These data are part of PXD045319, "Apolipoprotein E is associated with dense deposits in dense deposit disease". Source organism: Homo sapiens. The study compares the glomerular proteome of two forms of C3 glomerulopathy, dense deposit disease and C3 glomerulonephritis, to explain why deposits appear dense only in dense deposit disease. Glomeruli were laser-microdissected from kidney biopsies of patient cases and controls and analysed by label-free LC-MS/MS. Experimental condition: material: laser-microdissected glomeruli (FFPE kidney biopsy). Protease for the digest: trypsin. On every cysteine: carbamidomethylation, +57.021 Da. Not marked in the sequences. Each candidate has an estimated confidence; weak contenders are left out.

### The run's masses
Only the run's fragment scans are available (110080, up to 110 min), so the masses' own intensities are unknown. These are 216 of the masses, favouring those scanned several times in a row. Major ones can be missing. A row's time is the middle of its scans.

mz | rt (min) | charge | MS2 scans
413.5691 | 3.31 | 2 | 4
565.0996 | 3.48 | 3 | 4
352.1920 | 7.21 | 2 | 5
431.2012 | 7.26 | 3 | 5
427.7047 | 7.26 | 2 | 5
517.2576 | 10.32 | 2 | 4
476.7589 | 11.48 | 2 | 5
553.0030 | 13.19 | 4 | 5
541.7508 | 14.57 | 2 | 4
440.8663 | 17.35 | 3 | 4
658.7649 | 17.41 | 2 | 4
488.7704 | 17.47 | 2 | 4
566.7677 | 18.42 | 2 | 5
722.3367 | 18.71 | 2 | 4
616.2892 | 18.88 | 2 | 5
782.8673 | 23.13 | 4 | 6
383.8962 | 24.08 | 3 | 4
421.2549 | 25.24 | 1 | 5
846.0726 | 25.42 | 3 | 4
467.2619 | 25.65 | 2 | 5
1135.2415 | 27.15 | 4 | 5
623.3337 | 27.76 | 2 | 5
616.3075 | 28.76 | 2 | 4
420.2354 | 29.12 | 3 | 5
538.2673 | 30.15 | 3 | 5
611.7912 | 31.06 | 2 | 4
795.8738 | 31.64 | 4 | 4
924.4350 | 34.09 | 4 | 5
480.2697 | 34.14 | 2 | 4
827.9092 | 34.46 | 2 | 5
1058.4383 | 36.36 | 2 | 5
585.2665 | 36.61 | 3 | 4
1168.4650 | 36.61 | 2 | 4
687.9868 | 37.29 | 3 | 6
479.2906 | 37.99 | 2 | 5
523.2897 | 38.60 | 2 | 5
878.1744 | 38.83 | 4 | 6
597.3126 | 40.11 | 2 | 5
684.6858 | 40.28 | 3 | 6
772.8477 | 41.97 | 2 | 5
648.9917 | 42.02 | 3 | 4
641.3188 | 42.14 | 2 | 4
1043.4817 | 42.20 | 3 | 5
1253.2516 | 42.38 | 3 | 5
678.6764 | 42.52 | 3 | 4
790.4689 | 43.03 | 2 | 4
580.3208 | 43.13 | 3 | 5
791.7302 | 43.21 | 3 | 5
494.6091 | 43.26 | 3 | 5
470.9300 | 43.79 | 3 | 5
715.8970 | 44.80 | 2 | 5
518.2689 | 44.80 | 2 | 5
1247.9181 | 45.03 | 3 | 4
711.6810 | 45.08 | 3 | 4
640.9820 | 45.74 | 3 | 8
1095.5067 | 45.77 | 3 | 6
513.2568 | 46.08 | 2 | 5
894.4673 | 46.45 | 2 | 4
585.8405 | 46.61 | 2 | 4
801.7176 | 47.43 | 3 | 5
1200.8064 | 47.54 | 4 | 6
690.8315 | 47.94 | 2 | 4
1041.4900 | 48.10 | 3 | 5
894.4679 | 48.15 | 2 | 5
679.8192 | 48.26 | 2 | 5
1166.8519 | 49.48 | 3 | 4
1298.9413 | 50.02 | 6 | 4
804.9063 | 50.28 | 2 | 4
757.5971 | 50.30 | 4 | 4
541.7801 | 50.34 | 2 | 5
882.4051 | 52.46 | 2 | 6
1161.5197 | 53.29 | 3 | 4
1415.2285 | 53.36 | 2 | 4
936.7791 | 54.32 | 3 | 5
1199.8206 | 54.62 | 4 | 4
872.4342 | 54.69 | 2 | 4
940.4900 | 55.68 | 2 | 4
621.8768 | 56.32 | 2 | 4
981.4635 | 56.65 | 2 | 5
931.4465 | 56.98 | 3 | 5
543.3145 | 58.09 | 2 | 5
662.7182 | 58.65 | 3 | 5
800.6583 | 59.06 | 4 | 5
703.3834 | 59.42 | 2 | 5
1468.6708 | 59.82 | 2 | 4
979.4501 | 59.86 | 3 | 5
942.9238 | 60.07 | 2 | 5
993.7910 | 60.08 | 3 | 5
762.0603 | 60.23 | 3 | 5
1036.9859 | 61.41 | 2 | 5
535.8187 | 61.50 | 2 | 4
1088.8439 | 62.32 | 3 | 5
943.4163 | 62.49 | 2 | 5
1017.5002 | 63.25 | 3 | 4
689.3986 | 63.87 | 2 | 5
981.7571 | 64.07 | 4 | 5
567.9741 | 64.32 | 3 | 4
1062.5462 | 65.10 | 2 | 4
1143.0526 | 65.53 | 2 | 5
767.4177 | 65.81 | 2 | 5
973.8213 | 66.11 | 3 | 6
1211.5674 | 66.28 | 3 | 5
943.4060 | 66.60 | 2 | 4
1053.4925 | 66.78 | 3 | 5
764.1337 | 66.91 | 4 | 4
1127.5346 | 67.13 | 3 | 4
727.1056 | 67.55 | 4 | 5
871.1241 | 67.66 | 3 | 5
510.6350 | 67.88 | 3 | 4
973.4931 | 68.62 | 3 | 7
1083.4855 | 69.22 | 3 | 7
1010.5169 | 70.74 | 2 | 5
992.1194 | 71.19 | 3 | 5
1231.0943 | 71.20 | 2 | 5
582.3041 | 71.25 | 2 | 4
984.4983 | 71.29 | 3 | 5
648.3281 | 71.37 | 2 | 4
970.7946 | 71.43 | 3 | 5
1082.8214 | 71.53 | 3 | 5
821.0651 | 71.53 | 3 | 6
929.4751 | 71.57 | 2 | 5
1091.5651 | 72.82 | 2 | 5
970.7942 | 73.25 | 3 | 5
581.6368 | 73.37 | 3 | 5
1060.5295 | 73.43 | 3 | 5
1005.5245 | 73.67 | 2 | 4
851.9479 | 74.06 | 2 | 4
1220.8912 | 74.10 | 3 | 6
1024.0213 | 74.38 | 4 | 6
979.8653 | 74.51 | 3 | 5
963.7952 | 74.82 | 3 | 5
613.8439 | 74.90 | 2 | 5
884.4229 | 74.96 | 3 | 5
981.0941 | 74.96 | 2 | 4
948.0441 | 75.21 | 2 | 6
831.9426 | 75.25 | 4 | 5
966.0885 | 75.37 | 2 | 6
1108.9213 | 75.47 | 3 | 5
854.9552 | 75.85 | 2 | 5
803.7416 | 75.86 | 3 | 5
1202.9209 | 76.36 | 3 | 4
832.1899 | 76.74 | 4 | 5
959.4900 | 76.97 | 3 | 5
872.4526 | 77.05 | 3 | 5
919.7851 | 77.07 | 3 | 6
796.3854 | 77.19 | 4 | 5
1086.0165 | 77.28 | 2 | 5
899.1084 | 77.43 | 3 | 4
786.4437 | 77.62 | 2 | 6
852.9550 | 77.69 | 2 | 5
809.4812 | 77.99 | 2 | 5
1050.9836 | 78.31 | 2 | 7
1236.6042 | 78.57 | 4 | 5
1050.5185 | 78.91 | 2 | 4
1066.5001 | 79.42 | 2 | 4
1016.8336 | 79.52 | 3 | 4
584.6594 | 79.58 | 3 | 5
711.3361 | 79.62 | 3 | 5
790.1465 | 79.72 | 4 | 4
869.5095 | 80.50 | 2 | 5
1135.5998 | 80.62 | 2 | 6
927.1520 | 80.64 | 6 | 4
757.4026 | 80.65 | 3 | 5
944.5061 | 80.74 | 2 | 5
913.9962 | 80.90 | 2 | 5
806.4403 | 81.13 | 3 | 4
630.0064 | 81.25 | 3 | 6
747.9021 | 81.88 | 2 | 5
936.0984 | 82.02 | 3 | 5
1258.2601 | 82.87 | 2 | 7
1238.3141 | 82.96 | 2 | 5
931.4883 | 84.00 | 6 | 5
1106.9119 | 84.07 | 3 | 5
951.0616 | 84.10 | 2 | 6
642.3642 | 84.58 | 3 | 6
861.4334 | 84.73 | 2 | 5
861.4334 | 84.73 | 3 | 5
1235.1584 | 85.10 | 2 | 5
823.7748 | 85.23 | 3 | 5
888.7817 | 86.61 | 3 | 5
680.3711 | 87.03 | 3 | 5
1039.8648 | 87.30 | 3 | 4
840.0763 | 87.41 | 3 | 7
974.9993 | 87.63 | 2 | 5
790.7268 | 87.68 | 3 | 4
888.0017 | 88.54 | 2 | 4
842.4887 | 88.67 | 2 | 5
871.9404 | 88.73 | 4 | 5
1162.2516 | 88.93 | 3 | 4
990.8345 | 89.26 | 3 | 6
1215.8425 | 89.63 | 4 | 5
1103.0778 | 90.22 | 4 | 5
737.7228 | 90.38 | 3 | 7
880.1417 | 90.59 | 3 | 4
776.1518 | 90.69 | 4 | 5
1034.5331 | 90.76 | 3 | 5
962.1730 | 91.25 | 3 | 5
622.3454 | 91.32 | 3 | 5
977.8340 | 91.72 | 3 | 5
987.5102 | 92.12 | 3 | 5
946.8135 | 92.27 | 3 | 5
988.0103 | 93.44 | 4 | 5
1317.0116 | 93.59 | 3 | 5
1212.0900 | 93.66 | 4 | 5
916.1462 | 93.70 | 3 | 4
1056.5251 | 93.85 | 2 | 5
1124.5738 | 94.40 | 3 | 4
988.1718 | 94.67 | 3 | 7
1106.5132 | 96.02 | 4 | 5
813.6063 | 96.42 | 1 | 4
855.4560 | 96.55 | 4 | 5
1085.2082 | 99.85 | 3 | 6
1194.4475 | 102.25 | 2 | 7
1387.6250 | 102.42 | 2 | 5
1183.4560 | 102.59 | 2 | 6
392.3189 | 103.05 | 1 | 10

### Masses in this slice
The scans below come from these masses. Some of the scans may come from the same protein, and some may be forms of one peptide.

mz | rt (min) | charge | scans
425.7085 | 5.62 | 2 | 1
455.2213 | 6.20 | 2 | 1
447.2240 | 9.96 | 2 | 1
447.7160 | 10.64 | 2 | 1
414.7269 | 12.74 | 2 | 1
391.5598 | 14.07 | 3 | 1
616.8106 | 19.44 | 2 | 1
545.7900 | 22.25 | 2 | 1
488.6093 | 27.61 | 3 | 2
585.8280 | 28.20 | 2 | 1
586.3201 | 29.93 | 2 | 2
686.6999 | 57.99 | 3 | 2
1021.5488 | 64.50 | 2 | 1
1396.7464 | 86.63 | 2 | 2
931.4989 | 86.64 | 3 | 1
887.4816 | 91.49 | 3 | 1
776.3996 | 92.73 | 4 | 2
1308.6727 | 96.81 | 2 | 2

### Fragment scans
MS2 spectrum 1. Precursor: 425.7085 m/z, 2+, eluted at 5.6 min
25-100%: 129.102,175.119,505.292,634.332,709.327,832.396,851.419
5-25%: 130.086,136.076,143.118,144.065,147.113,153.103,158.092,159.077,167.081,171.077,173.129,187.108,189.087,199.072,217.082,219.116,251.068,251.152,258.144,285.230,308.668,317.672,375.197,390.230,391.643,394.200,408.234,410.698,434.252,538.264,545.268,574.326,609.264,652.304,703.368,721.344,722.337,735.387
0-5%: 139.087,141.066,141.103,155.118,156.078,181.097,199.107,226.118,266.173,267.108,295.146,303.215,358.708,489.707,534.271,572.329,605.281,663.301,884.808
Likeliest peptide: DTEAMKR (99%)
Source protein: Vinculin (VCL, P18206)
Ion assignments:
| m/z | ion |
|---|---|
| 158.092 | y1-NH3 |
| 175.119 | y1 |
| 189.087 | a2 |
| 199.072 | b2-H2O |
| 217.082 | b2 |
| 303.215 | y2 |
| 308.668 | y5-H2O++ |
| 317.672 | y5++ |
| 434.252 | y3 |
| 505.292 | y4 |
| 634.332 | y5 |
| 735.387 | y6 |

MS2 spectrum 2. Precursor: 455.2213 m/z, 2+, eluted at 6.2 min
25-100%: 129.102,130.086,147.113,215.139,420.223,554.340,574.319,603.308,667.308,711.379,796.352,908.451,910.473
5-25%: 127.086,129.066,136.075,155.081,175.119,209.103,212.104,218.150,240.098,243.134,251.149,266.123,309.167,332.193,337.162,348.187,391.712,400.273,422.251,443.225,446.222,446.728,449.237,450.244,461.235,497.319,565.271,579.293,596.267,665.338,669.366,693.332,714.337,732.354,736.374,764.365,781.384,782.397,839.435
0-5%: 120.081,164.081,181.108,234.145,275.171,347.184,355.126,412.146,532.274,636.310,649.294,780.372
Likeliest peptide: LEAM[Oxidation]TNSK (99%)
Source protein: Vinculin (VCL, P18206)
Ion assignments:
| m/z | ion |
|---|---|
| 129.102 | y1-H2O |
| 130.086 | y1-NH3 |
| 147.113 | y1 |
| 215.139 | a2 |
| 234.145 | y2 |
| 243.134 | b2 |
| 348.187 | y3 |
| 449.237 | y4 |
| 532.274 | y5-CH4SO |
| 596.267 | y5 |
| 603.308 | y6-CH4SO |
| 649.294 | y6-H2O |
| 667.308 | y6 |
| 732.354 | y7-CH4SO |
| 796.352 | y7 |
Likely also present: AGAHLQGGAK, 2+, precursor 455.25. Ions: b2 129.066, y2 218.150, y3 275.171, y4 332.193, b4 337.162, b5 450.244

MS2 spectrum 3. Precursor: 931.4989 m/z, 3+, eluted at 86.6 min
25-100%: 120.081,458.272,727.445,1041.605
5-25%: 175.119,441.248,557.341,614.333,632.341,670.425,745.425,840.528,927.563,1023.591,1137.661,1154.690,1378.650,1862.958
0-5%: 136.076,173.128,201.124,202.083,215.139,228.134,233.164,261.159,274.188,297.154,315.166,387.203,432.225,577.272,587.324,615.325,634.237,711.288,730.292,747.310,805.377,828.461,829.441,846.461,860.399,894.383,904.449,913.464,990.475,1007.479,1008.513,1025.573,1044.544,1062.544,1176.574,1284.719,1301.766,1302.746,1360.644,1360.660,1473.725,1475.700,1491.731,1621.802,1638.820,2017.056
Likeliest peptide: FGLNTVLTTDNSDLFINSIGIVPSVR (99%)
Source protein: Prenylcysteine oxidase 1 (PCYOX1, Q9UHG3)
Ion assignments:
| m/z | ion |
|---|---|
| 120.081 | imm F |
| 173.128 | internal-TV-CO |
| 175.119 | y1 |
| 201.124 | internal-TV |
| 202.083 | internal-NS |
| 215.139 | internal-LT |
| 228.134 | internal-LN |
| 233.164 | internal-LF-CO |
| 261.159 | internal-LF |
| 274.188 | y2 |
| 297.154 | internal-NTV-H2O |
| 315.166 | internal-NTV |
| 432.225 | b4 |
| 441.248 | y4-NH3 |
| 458.272 | y4 |
| 557.341 | y5 |
| 614.333 | b6-H2O |
| 632.341 | b6 |
| 670.425 | y6 |
| 727.445 | y7 |
| 745.425 | b7 |
| 828.461 | b8-H2O |
| 829.441 | b8-NH3 |
| 840.528 | y8 |
| 927.563 | y9 |
| 1023.591 | y10-H2O |
| 1041.605 | y10 |
| 1044.544 | b10-H2O |
| 1062.544 | b10 |
| 1137.661 | y11-NH3 |
| 1154.690 | y11 |
| 1301.766 | y12 |
| 1360.644 | b13-H2O |
| 1378.650 | b13 |
| 1473.725 | b14-H2O |
| 1491.731 | b14 |

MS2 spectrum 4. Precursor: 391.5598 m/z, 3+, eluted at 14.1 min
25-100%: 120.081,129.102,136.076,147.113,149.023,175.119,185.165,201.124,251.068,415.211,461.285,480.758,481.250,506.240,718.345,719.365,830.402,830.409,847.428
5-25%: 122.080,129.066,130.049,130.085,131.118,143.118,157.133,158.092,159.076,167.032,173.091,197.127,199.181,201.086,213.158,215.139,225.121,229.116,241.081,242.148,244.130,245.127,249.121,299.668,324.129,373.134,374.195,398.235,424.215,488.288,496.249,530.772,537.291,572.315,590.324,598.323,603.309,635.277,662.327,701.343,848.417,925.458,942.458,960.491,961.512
Likeliest peptide: VLLQEEGTRK (99%)
Source protein: Desmoplakin (DSP, P15924)
Ion assignments:
| m/z | ion |
|---|---|
| 129.102 | y1-H2O |
| 130.085 | y1-NH3 |
| 147.113 | y1 |
| 185.165 | a2 |
| 213.158 | b2 |
| 415.211 | y7-H2O++ |
| 424.215 | y7++ |
| 461.285 | y4 |
| 480.758 | y8++ |
| 537.291 | y9++ |
| 572.315 | y5-H2O |
| 590.324 | y5 |
| 719.365 | y6 |
| 830.402 | y7-NH3 |
| 847.428 | y7 |

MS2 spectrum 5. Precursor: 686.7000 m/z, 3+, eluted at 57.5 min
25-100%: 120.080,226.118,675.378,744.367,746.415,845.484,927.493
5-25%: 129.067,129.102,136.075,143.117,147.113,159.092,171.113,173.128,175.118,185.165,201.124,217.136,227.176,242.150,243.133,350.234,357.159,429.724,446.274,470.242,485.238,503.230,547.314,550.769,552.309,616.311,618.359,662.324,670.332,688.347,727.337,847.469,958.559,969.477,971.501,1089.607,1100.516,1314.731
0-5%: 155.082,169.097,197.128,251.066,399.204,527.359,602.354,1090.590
Likeliest peptide: VAM[Oxidation]ANIQPQMLVAGATSIAR (99%)
Source protein: Vinculin (VCL, P18206)
Ion assignments:
| m/z | ion |
|---|---|
| 129.067 | internal-AG |
| 143.117 | a2 |
| 171.113 | b2 |
| 173.128 | internal-SI-CO |
| 175.118 | y1 |
| 201.124 | internal-SI |
| 226.118 | internal-QP |
| 242.150 | internal-IQ |
| 357.159 | internal-PQM |
| 446.274 | y4 |
| 470.242 | internal-PQML |
| 503.230 | b5 |
| 547.314 | y5 |
| 552.309 | b6-CH4SO |
| 616.311 | b6 |
| 618.359 | y6 |
| 675.378 | y7 |
| 727.337 | b7-NH3 |
| 744.367 | b7 |
| 746.415 | y8 |
| 845.484 | y9 |
| 958.559 | y10 |
| 969.477 | b9 |
| 971.501 | y19-NH3++ |
| 1089.607 | y11 |
| 1100.516 | b10 |
| 1314.731 | y13 |

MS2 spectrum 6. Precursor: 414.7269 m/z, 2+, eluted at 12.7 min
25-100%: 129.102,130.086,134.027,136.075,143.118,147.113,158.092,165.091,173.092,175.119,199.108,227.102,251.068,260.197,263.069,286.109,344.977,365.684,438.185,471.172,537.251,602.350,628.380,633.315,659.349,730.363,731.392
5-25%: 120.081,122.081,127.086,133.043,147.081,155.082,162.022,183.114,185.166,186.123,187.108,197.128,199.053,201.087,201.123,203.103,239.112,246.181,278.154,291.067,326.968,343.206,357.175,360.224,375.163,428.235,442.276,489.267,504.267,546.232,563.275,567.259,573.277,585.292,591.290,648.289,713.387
Likeliest peptide: [Delta:H(2)C(2)]-AEIENVK (85%)
Source protein: Keratin, type II cytoskeletal 2 oral (KRT76, Q01546) (or a close relative), a common contaminant
Ion assignments:
| m/z | ion |
|---|---|
| 129.102 | y1-H2O |
| 130.086 | y1-NH3 |
| 147.113 | y1 |
| 199.108 | a2 |
| 227.102 | b2 |
| 246.181 | y2 |
| 360.224 | y3 |
| 489.267 | y4 |
| 602.350 | y5 |
| 713.387 | y6-H2O |
| 731.392 | y6 |

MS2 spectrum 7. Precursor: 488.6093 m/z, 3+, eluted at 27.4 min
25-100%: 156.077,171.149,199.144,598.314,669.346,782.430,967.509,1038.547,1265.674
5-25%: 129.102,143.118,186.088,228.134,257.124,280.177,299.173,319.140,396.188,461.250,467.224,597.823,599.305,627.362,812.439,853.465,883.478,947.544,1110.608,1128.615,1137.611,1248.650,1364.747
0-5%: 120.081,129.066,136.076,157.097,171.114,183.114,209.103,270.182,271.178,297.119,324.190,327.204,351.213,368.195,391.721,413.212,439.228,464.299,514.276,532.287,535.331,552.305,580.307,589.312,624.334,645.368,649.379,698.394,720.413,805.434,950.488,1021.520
Likeliest peptide: VVAGVANALAHK[Methyl]YH (90%)
Source protein: Hemoglobin subunit beta (HBB, P68871) (or a close relative)
Ion assignments:
| m/z | ion |
|---|---|
| 129.066 | internal-AG |
| 129.102 | internal-GV-CO |
| 136.076 | imm Y |
| 143.118 | internal-VA-CO |
| 156.077 | y1 |
| 157.097 | internal-GV |
| 171.114 | internal-VA |
| 171.149 | a2 |
| 186.088 | internal-AN |
| 199.144 | b2 |
| 209.103 | internal-AH |
| 228.134 | internal-VAG |
| 257.124 | internal-ANA |
| 270.182 | b3 |
| 280.177 | internal-HK[Methyl] |
| 299.173 | internal-NAL |
| 319.140 | y2 |
| 327.204 | b4 |
| 351.213 | internal-AHK[Methyl] |
| 391.721 | y6++ |
| 461.250 | y3 |
| 464.299 | internal-LAHK[Methyl] |
| 514.276 | internal-AHK[Methyl]Y |
| 589.312 | y11-NH3++ |
| 597.823 | y11++ |
| 598.314 | y4 |
| 669.346 | y5 |
| 782.430 | y6 |
| 853.465 | y7 |
| 950.488 | y8-NH3 |
| 967.509 | y8 |
| 1021.520 | y9-NH3 |
| 1038.547 | y9 |
| 1137.611 | y10 |
| 1248.650 | y12-NH3 |
| 1265.674 | y12 |
| 1364.747 | y13 |

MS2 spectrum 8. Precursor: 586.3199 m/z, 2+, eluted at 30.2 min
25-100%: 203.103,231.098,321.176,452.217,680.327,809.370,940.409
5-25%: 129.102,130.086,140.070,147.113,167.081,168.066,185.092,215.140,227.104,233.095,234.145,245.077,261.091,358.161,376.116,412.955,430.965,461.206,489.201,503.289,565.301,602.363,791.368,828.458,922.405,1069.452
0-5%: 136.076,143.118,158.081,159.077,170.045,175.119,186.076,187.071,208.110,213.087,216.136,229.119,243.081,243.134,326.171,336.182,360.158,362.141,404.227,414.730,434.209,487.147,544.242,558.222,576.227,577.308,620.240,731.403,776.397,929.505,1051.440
Likeliest peptide: ELTPQ[Deamidated]VVSAAR (90%)
Source protein: Vinculin (VCL, P18206)
Ion assignments:
| m/z | ion |
|---|---|
| 175.119 | y1 |
| 215.140 | a2 |
| 243.134 | b2 |
| 326.171 | b3-H2O |
| 404.227 | y4 |
| 414.730 | y8++ |
| 503.289 | y5 |
| 602.363 | y6 |
| 731.403 | y7 |
| 828.458 | y8 |
| 929.505 | y9 |

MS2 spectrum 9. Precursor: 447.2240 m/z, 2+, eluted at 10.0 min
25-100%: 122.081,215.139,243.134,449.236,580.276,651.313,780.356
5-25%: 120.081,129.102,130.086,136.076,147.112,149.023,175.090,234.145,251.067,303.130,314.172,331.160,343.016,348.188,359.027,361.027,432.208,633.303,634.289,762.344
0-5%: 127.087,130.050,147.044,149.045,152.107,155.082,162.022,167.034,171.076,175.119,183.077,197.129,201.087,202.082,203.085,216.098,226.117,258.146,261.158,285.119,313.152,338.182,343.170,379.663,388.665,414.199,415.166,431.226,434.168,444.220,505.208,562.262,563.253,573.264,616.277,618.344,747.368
Relative to scan 2, the neutral mass is about 15.99 Da lighter. The peaks in common include that scan's b2, y1, y2, y3 and y4. Shifted by that mass: scan 2's y5 to 580.276, y6 to 651.313, y7 to 780.356.
Likeliest peptide: LEAMTNSK (99%)
Source protein: Vinculin (VCL, P18206)
Ion assignments:
| m/z | ion |
|---|---|
| 129.102 | y1-H2O |
| 130.086 | y1-NH3 |
| 147.112 | y1 |
| 175.090 | internal-AM-CO |
| 183.077 | internal-EA-H2O |
| 201.087 | internal-EA |
| 202.082 | internal-NS |
| 203.085 | internal-AM |
| 215.139 | a2 |
| 216.098 | internal-TN |
| 234.145 | y2 |
| 243.134 | b2 |
| 285.119 | internal-TNS-H2O |
| 303.130 | internal-TNS |
| 314.172 | b3 |
| 331.160 | y3-NH3 |
| 348.188 | y3 |
| 431.226 | y4-H2O |
| 432.208 | y4-NH3 |
| 434.168 | internal-MTNS |
| 449.236 | y4 |
| 562.262 | y5-H2O |
| 563.253 | y5-NH3 |
| 580.276 | y5 |
| 633.303 | y6-H2O |
| 634.289 | y6-NH3 |
| 651.313 | y6 |
| 762.344 | y7-H2O |
| 780.356 | y7 |

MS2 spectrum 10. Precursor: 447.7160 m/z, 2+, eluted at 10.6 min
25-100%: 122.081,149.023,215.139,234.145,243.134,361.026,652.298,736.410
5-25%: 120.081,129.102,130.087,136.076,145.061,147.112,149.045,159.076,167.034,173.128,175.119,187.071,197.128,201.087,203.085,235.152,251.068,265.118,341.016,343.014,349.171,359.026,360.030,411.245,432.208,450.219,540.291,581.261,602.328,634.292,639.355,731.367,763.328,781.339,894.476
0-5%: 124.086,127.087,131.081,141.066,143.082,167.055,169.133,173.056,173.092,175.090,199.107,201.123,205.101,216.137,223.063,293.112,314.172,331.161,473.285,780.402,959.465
Against scan 9, this peptide measures about 0.98 Da heavier. The peaks in common include scan 9's b2, b3, y1 and y2. Moved by the same mass: scan 9's y3 to 349.171, y4 to 450.219, y5 to 581.261, y6 to 652.298, y7 to 781.339.
Likeliest peptide: LEAMTN[Deamidated]SK (99%)
Source protein: Vinculin (VCL, P18206)
Ion assignments:
| m/z | ion |
|---|---|
| 129.102 | y1-H2O |
| 130.087 | y1-NH3 |
| 147.112 | y1 |
| 215.139 | a2 |
| 216.137 | y2-H2O |
| 234.145 | y2 |
| 243.134 | b2 |
| 314.172 | b3 |
| 331.161 | y3-H2O |
| 349.171 | y3 |
| 432.208 | y4-H2O |
| 450.219 | y4 |
| 581.261 | y5 |
| 634.292 | y6-H2O |
| 652.298 | y6 |
| 763.328 | y7-H2O |
| 781.339 | y7 |

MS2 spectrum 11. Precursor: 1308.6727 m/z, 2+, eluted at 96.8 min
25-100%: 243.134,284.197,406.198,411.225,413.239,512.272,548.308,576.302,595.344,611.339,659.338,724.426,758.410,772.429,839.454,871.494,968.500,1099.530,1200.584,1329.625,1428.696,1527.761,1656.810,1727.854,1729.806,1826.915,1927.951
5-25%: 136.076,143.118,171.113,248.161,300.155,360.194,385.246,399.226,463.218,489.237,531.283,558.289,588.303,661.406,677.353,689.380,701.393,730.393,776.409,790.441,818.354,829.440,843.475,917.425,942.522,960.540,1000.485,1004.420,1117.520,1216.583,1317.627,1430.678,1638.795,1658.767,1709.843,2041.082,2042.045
Likeliest peptide: GILEYLTVAEVVETMEDLVTYTK (99%)
Source protein: Vinculin (VCL, P18206)
Ion assignments:
| m/z | ion |
|---|---|
| 136.076 | imm Y |
| 143.118 | a2 |
| 171.113 | b2 |
| 243.134 | internal-LE |
| 248.161 | y2 |
| 284.197 | b3 |
| 300.155 | internal-VAE |
| 385.246 | a4 |
| 399.226 | internal-VAEV |
| 406.198 | internal-LEY |
| 411.225 | y3 |
| 413.239 | b4 |
| 512.272 | y4 |
| 548.308 | a5 |
| 558.289 | b5-H2O |
| 576.302 | b5 |
| 611.339 | y5 |
| 689.380 | b6 |
| 724.426 | y6 |
| 772.429 | b7-H2O |
| 790.441 | b7 |
| 839.454 | y7 |
| 871.494 | b8-H2O |
| 942.522 | b9-H2O |
| 960.540 | b9 |
| 968.500 | y8 |
| 1099.530 | y9 |
| 1200.584 | y10 |
| 1329.625 | y11 |
| 1428.696 | y12 |
| 1527.761 | y13 |
| 1638.795 | y14-H2O |
| 1656.810 | y14 |
| 1709.843 | y15-H2O |
| 1727.854 | y15 |
| 1826.915 | y16 |
| 1927.951 | y17 |

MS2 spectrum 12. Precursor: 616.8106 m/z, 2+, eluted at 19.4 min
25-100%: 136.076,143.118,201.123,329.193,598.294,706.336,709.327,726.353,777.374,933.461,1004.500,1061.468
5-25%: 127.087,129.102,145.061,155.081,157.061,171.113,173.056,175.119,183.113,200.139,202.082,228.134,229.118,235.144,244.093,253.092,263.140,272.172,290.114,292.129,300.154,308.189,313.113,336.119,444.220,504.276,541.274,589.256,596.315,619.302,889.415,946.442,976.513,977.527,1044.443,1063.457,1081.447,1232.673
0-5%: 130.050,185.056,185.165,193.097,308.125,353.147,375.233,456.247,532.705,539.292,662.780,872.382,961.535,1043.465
Likeliest peptide: DIAK[Formyl]ASDEVTR (90%)
Source protein: Vinculin (VCL, P18206)
Ion assignments:
| m/z | ion |
|---|---|
| 175.119 | y1 |
| 201.123 | a2 |
| 229.118 | b2 |
| 300.154 | b3 |
| 375.233 | y3 |
| 456.247 | b4 |
| 504.276 | y4 |
| 619.302 | y5 |
| 706.336 | y6 |
| 777.374 | y7 |
| 933.461 | y8 |
| 1004.500 | y9 |

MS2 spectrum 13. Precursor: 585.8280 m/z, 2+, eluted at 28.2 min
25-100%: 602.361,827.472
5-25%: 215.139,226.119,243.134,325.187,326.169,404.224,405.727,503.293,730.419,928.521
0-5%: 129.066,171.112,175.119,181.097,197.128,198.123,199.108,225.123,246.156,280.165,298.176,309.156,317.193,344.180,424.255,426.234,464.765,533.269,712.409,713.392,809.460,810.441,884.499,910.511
Compared with scan 8, this peptide measures about 0.98 Da lighter. Shared peaks include that scan's b2, y1, y4, y5 and y6. Shifted by that mass: scan 8's y7 to 730.419, y8 to 827.472, y9 to 928.521.
Likeliest peptide: ELTPQVVSAAR (99%)
Source protein: Vinculin (VCL, P18206)
Ion assignments:
| m/z | ion |
|---|---|
| 171.112 | internal-TP-CO |
| 175.119 | y1 |
| 181.097 | internal-TP-H2O |
| 198.123 | internal-PQ-CO |
| 199.108 | internal-TP |
| 215.139 | a2 |
| 225.123 | b2-H2O |
| 226.119 | internal-PQ |
| 243.134 | b2 |
| 246.156 | y2 |
| 317.193 | y3 |
| 325.187 | internal-PQV |
| 326.169 | b3-H2O |
| 344.180 | b3 |
| 404.224 | y4 |
| 405.727 | y8-NH3++ |
| 424.255 | internal-PQVV |
| 426.234 | internal-TPQV |
| 464.765 | y9++ |
| 503.293 | y5 |
| 602.361 | y6 |
| 712.409 | y7-H2O |
| 713.392 | y7-NH3 |
| 730.419 | y7 |
| 809.460 | y8-H2O |
| 810.441 | y8-NH3 |
| 827.472 | y8 |
| 910.511 | y9-H2O |
| 928.521 | y9 |

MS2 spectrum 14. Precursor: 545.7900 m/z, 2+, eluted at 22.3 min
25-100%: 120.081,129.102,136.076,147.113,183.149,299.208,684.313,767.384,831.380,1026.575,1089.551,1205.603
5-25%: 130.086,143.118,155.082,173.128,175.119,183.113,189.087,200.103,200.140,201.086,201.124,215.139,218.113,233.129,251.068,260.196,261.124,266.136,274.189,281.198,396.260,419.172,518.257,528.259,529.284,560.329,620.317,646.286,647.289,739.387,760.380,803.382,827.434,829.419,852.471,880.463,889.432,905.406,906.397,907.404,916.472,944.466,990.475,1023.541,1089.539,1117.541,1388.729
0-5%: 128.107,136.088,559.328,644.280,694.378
Likeliest peptide: RDM[Oxidation]PPAFIK (98%)
Source protein: Vinculin (VCL, P18206)
Ion assignments:
| m/z | ion |
|---|---|
| 120.081 | imm F |
| 129.102 | y1-H2O |
| 130.086 | y1-NH3 |
| 147.113 | y1 |
| 260.196 | y2 |
| 419.172 | b3 |
| 620.317 | b6-CH4SO |
| 684.313 | b6 |
| 767.384 | b7-CH4SO |
| 803.382 | a7 |
| 831.380 | b7 |
| 880.463 | b8-CH4SO |
| 916.472 | a8 |
| 944.466 | b8 |

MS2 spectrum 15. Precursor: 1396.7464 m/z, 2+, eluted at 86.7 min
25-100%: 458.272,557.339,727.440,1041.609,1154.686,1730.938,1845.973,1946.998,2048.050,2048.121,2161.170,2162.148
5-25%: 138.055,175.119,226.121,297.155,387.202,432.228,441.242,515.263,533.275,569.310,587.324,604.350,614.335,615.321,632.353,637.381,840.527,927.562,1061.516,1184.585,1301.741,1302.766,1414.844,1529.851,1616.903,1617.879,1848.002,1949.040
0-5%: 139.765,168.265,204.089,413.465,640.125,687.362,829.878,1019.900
The same neutral mass as scan 3, at another charge and at about the same time. Shared peaks include that scan's y4, y5, y7, y8, y9, y10, y11 and y12.
Likeliest peptide: FGLNTVLTTDNSDLFINSIGIVPSVR (99%)
Source protein: Prenylcysteine oxidase 1 (PCYOX1, Q9UHG3)
Ion assignments:
| m/z | ion |
|---|---|
| 175.119 | y1 |
| 432.228 | b4 |
| 441.242 | y4-NH3 |
| 458.272 | y4 |
| 515.263 | b5-H2O |
| 533.275 | b5 |
| 557.339 | y5 |
| 614.335 | b6-H2O |
| 615.321 | b6-NH3 |
| 727.440 | y7 |
| 840.527 | y8 |
| 927.562 | y9 |
| 1041.609 | y10 |
| 1154.686 | y11 |
| 1301.741 | y12 |
| 1414.844 | y13 |
| 1529.851 | y14 |
| 1616.903 | y15 |
| 1730.938 | y16 |
| 1845.973 | y17 |
| 1946.998 | y18 |
| 2048.050 | y19 |
| 2161.170 | y20 |

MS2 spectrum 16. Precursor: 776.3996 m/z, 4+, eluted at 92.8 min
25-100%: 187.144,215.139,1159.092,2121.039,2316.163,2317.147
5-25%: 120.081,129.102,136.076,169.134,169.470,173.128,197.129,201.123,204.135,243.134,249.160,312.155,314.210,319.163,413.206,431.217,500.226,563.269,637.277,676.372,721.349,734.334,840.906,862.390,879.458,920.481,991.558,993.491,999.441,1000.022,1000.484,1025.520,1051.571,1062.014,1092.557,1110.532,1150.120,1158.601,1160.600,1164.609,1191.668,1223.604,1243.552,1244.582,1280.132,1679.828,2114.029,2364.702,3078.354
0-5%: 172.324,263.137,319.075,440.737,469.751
Likeliest peptide: TIESILEPVAQ[Deamidated]QISHLVIMHEEGEVDGK (50%); TIESILEPVAQQ[Deamidated]ISHLVIMHEEGEVDGK (30%)
Source protein: Vinculin (VCL, P18206), if the peptide is right
Ion assignments (best match):
| m/z | ion |
|---|---|
| 129.102 | y1-H2O |
| 173.128 | internal-SI-CO |
| 187.144 | a2 |
| 197.129 | b2-H2O |
| 201.123 | internal-SI |
| 204.135 | y2 |
| 215.139 | b2 |
| 243.134 | internal-IE |
| 314.210 | internal-SIL |
| 319.163 | y3 |
| 413.206 | b4-H2O |
| 431.217 | b4 |
| 500.226 | y9++ |
| 862.390 | y8 |
| 920.481 | y25+++ |
| 999.441 | y9 |
| 1110.532 | y20++ |
| 1159.092 | y21++ |
| 1164.609 | b11-H2O |
| 1223.604 | y22++ |
| 1243.552 | y11 |
| 1280.132 | y23++ |
| 1679.828 | y15 |
| 2121.039 | y19 |
| 2317.147 | y21 |

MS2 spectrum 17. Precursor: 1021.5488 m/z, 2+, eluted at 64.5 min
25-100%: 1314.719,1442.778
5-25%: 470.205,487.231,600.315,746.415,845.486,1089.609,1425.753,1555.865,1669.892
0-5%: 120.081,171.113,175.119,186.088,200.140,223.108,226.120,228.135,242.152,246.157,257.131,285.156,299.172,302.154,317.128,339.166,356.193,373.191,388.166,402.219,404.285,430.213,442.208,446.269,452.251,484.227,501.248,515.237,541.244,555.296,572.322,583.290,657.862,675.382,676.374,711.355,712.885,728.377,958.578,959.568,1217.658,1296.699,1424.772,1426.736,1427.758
Against scan 5, this peptide measures about 16.00 Da lighter. Shared peaks include scan 5's y1, y4, y7, y8, y9, y10, y11 and y13. Moved by the same mass: scan 5's b5 to 487.231, b6 to 600.315, b7 to 728.377.
Likeliest peptide: VAMANIQPQMLVAGATSIAR (99%)
Source protein: Vinculin (VCL, P18206)
Ion assignments:
| m/z | ion |
|---|---|
| 171.113 | b2 |
| 175.119 | y1 |
| 186.088 | internal-AN |
| 200.140 | internal-NI-CO |
| 226.120 | internal-QP |
| 228.135 | internal-NI |
| 242.152 | internal-IQ |
| 246.157 | y2 |
| 299.172 | internal-ANI |
| 302.154 | b3 |
| 317.128 | internal-MAN |
| 356.193 | internal-NIQ |
| 373.191 | b4 |
| 388.166 | internal-AMAN |
| 430.213 | internal-MANI |
| 446.269 | y4 |
| 470.205 | b5-NH3 |
| 487.231 | b5 |
| 572.322 | a6 |
| 583.290 | b6-NH3 |
| 600.315 | b6 |
| 657.862 | y13++ |
| 675.382 | y7 |
| 711.355 | b7-NH3 |
| 712.885 | y14-H2O++ |
| 728.377 | b7 |
| 746.415 | y8 |
| 845.486 | y9 |
| 958.578 | y10 |
| 1089.609 | y11 |
| 1217.658 | y12 |
| 1314.719 | y13 |
| 1424.772 | y14-H2O |
| 1425.753 | y14-NH3 |
| 1442.778 | y14 |
| 1555.865 | y15 |
| 1669.892 | y16 |

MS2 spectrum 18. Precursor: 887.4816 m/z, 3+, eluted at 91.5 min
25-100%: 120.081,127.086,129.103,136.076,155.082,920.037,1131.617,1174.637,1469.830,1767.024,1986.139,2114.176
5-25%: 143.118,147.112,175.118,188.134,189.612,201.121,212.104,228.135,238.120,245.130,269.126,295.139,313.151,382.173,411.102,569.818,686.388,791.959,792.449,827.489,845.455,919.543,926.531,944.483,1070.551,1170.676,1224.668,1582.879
Likeliest peptide: GPGTSFEFALAIVEALNGK[Methyl]EVAAQVK (25%); GPGTSFEFALAIVEALNGKE[Methyl]VAAQVK (5%)
Source protein: Parkinson disease protein 7 (PARK7, Q99497), if the peptide is right
Ion assignments (best match):
| m/z | ion |
|---|---|
| 120.081 | imm F |
| 127.086 | a2 |
| 129.103 | y1-H2O |
| 147.112 | y1 |
| 155.082 | b2 |
| 212.104 | b3 |
| 228.135 | internal-LN |
| 295.139 | b4-H2O |
| 313.151 | b4 |
| 382.173 | b5-H2O |
| 791.959 | y15++ |
| 827.489 | y16++ |
| 919.543 | y18++ |
| 920.037 | y18++ 13C |
| 926.531 | y9-NH3 |
| 1170.676 | y11 |
| 1174.637 | y22++ |
| 1469.830 | y14 |
| 1767.024 | y17 |
| 2114.176 | y20 |

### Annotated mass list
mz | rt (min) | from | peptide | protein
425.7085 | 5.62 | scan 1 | DTEAMKR | VCL
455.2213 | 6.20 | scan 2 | LEAM[Oxidation]TNSK | VCL
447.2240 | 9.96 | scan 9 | LEAMTNSK | VCL
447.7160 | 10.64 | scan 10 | LEAMTN[Deamidated]SK | VCL
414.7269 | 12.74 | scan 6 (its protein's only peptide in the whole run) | [Delta:H(2)C(2)]-AEIENVK | KRT76 (or a close relative), a contaminant (rests on one peptide)
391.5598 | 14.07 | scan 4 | VLLQEEGTRK | DSP
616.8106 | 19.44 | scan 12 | DIAK[Formyl]ASDEVTR | VCL
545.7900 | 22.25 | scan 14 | RDM[Oxidation]PPAFIK | VCL
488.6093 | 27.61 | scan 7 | VVAGVANALAHK[Methyl]YH | HBB (or a close relative)
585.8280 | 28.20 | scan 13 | ELTPQVVSAAR | VCL
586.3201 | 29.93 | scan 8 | ELTPQ[Deamidated]VVSAAR | VCL
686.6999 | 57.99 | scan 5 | VAM[Oxidation]ANIQPQMLVAGATSIAR | VCL
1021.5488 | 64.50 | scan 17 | VAMANIQPQMLVAGATSIAR | VCL
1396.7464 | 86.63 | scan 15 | FGLNTVLTTDNSDLFINSIGIVPSVR | PCYOX1
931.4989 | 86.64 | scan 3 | FGLNTVLTTDNSDLFINSIGIVPSVR | PCYOX1
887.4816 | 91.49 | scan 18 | GPGTSFEFALAIVEALNGK[Methyl]EVAAQVK (only a guess) | PARK7, if the peptide is right
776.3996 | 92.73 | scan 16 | TIESILEPVAQ[Deamidated]QISHLVIMHEEGEVDGK (uncertain) | VCL, if the peptide is right
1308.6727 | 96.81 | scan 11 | GILEYLTVAEVVETMEDLVTYTK | VCL

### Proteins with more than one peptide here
- Scans 1, 2, 5, 8, 9, 10, 11, 12, 13, 14 and 17: 7 peptides of Vinculin (VCL, P18206). These scans cover residues 72-80, 140-162, 262-268, 374-381, 670-680, 739-758 and 1021-1031 of its 1134 residues. Scan 16 may belong here too.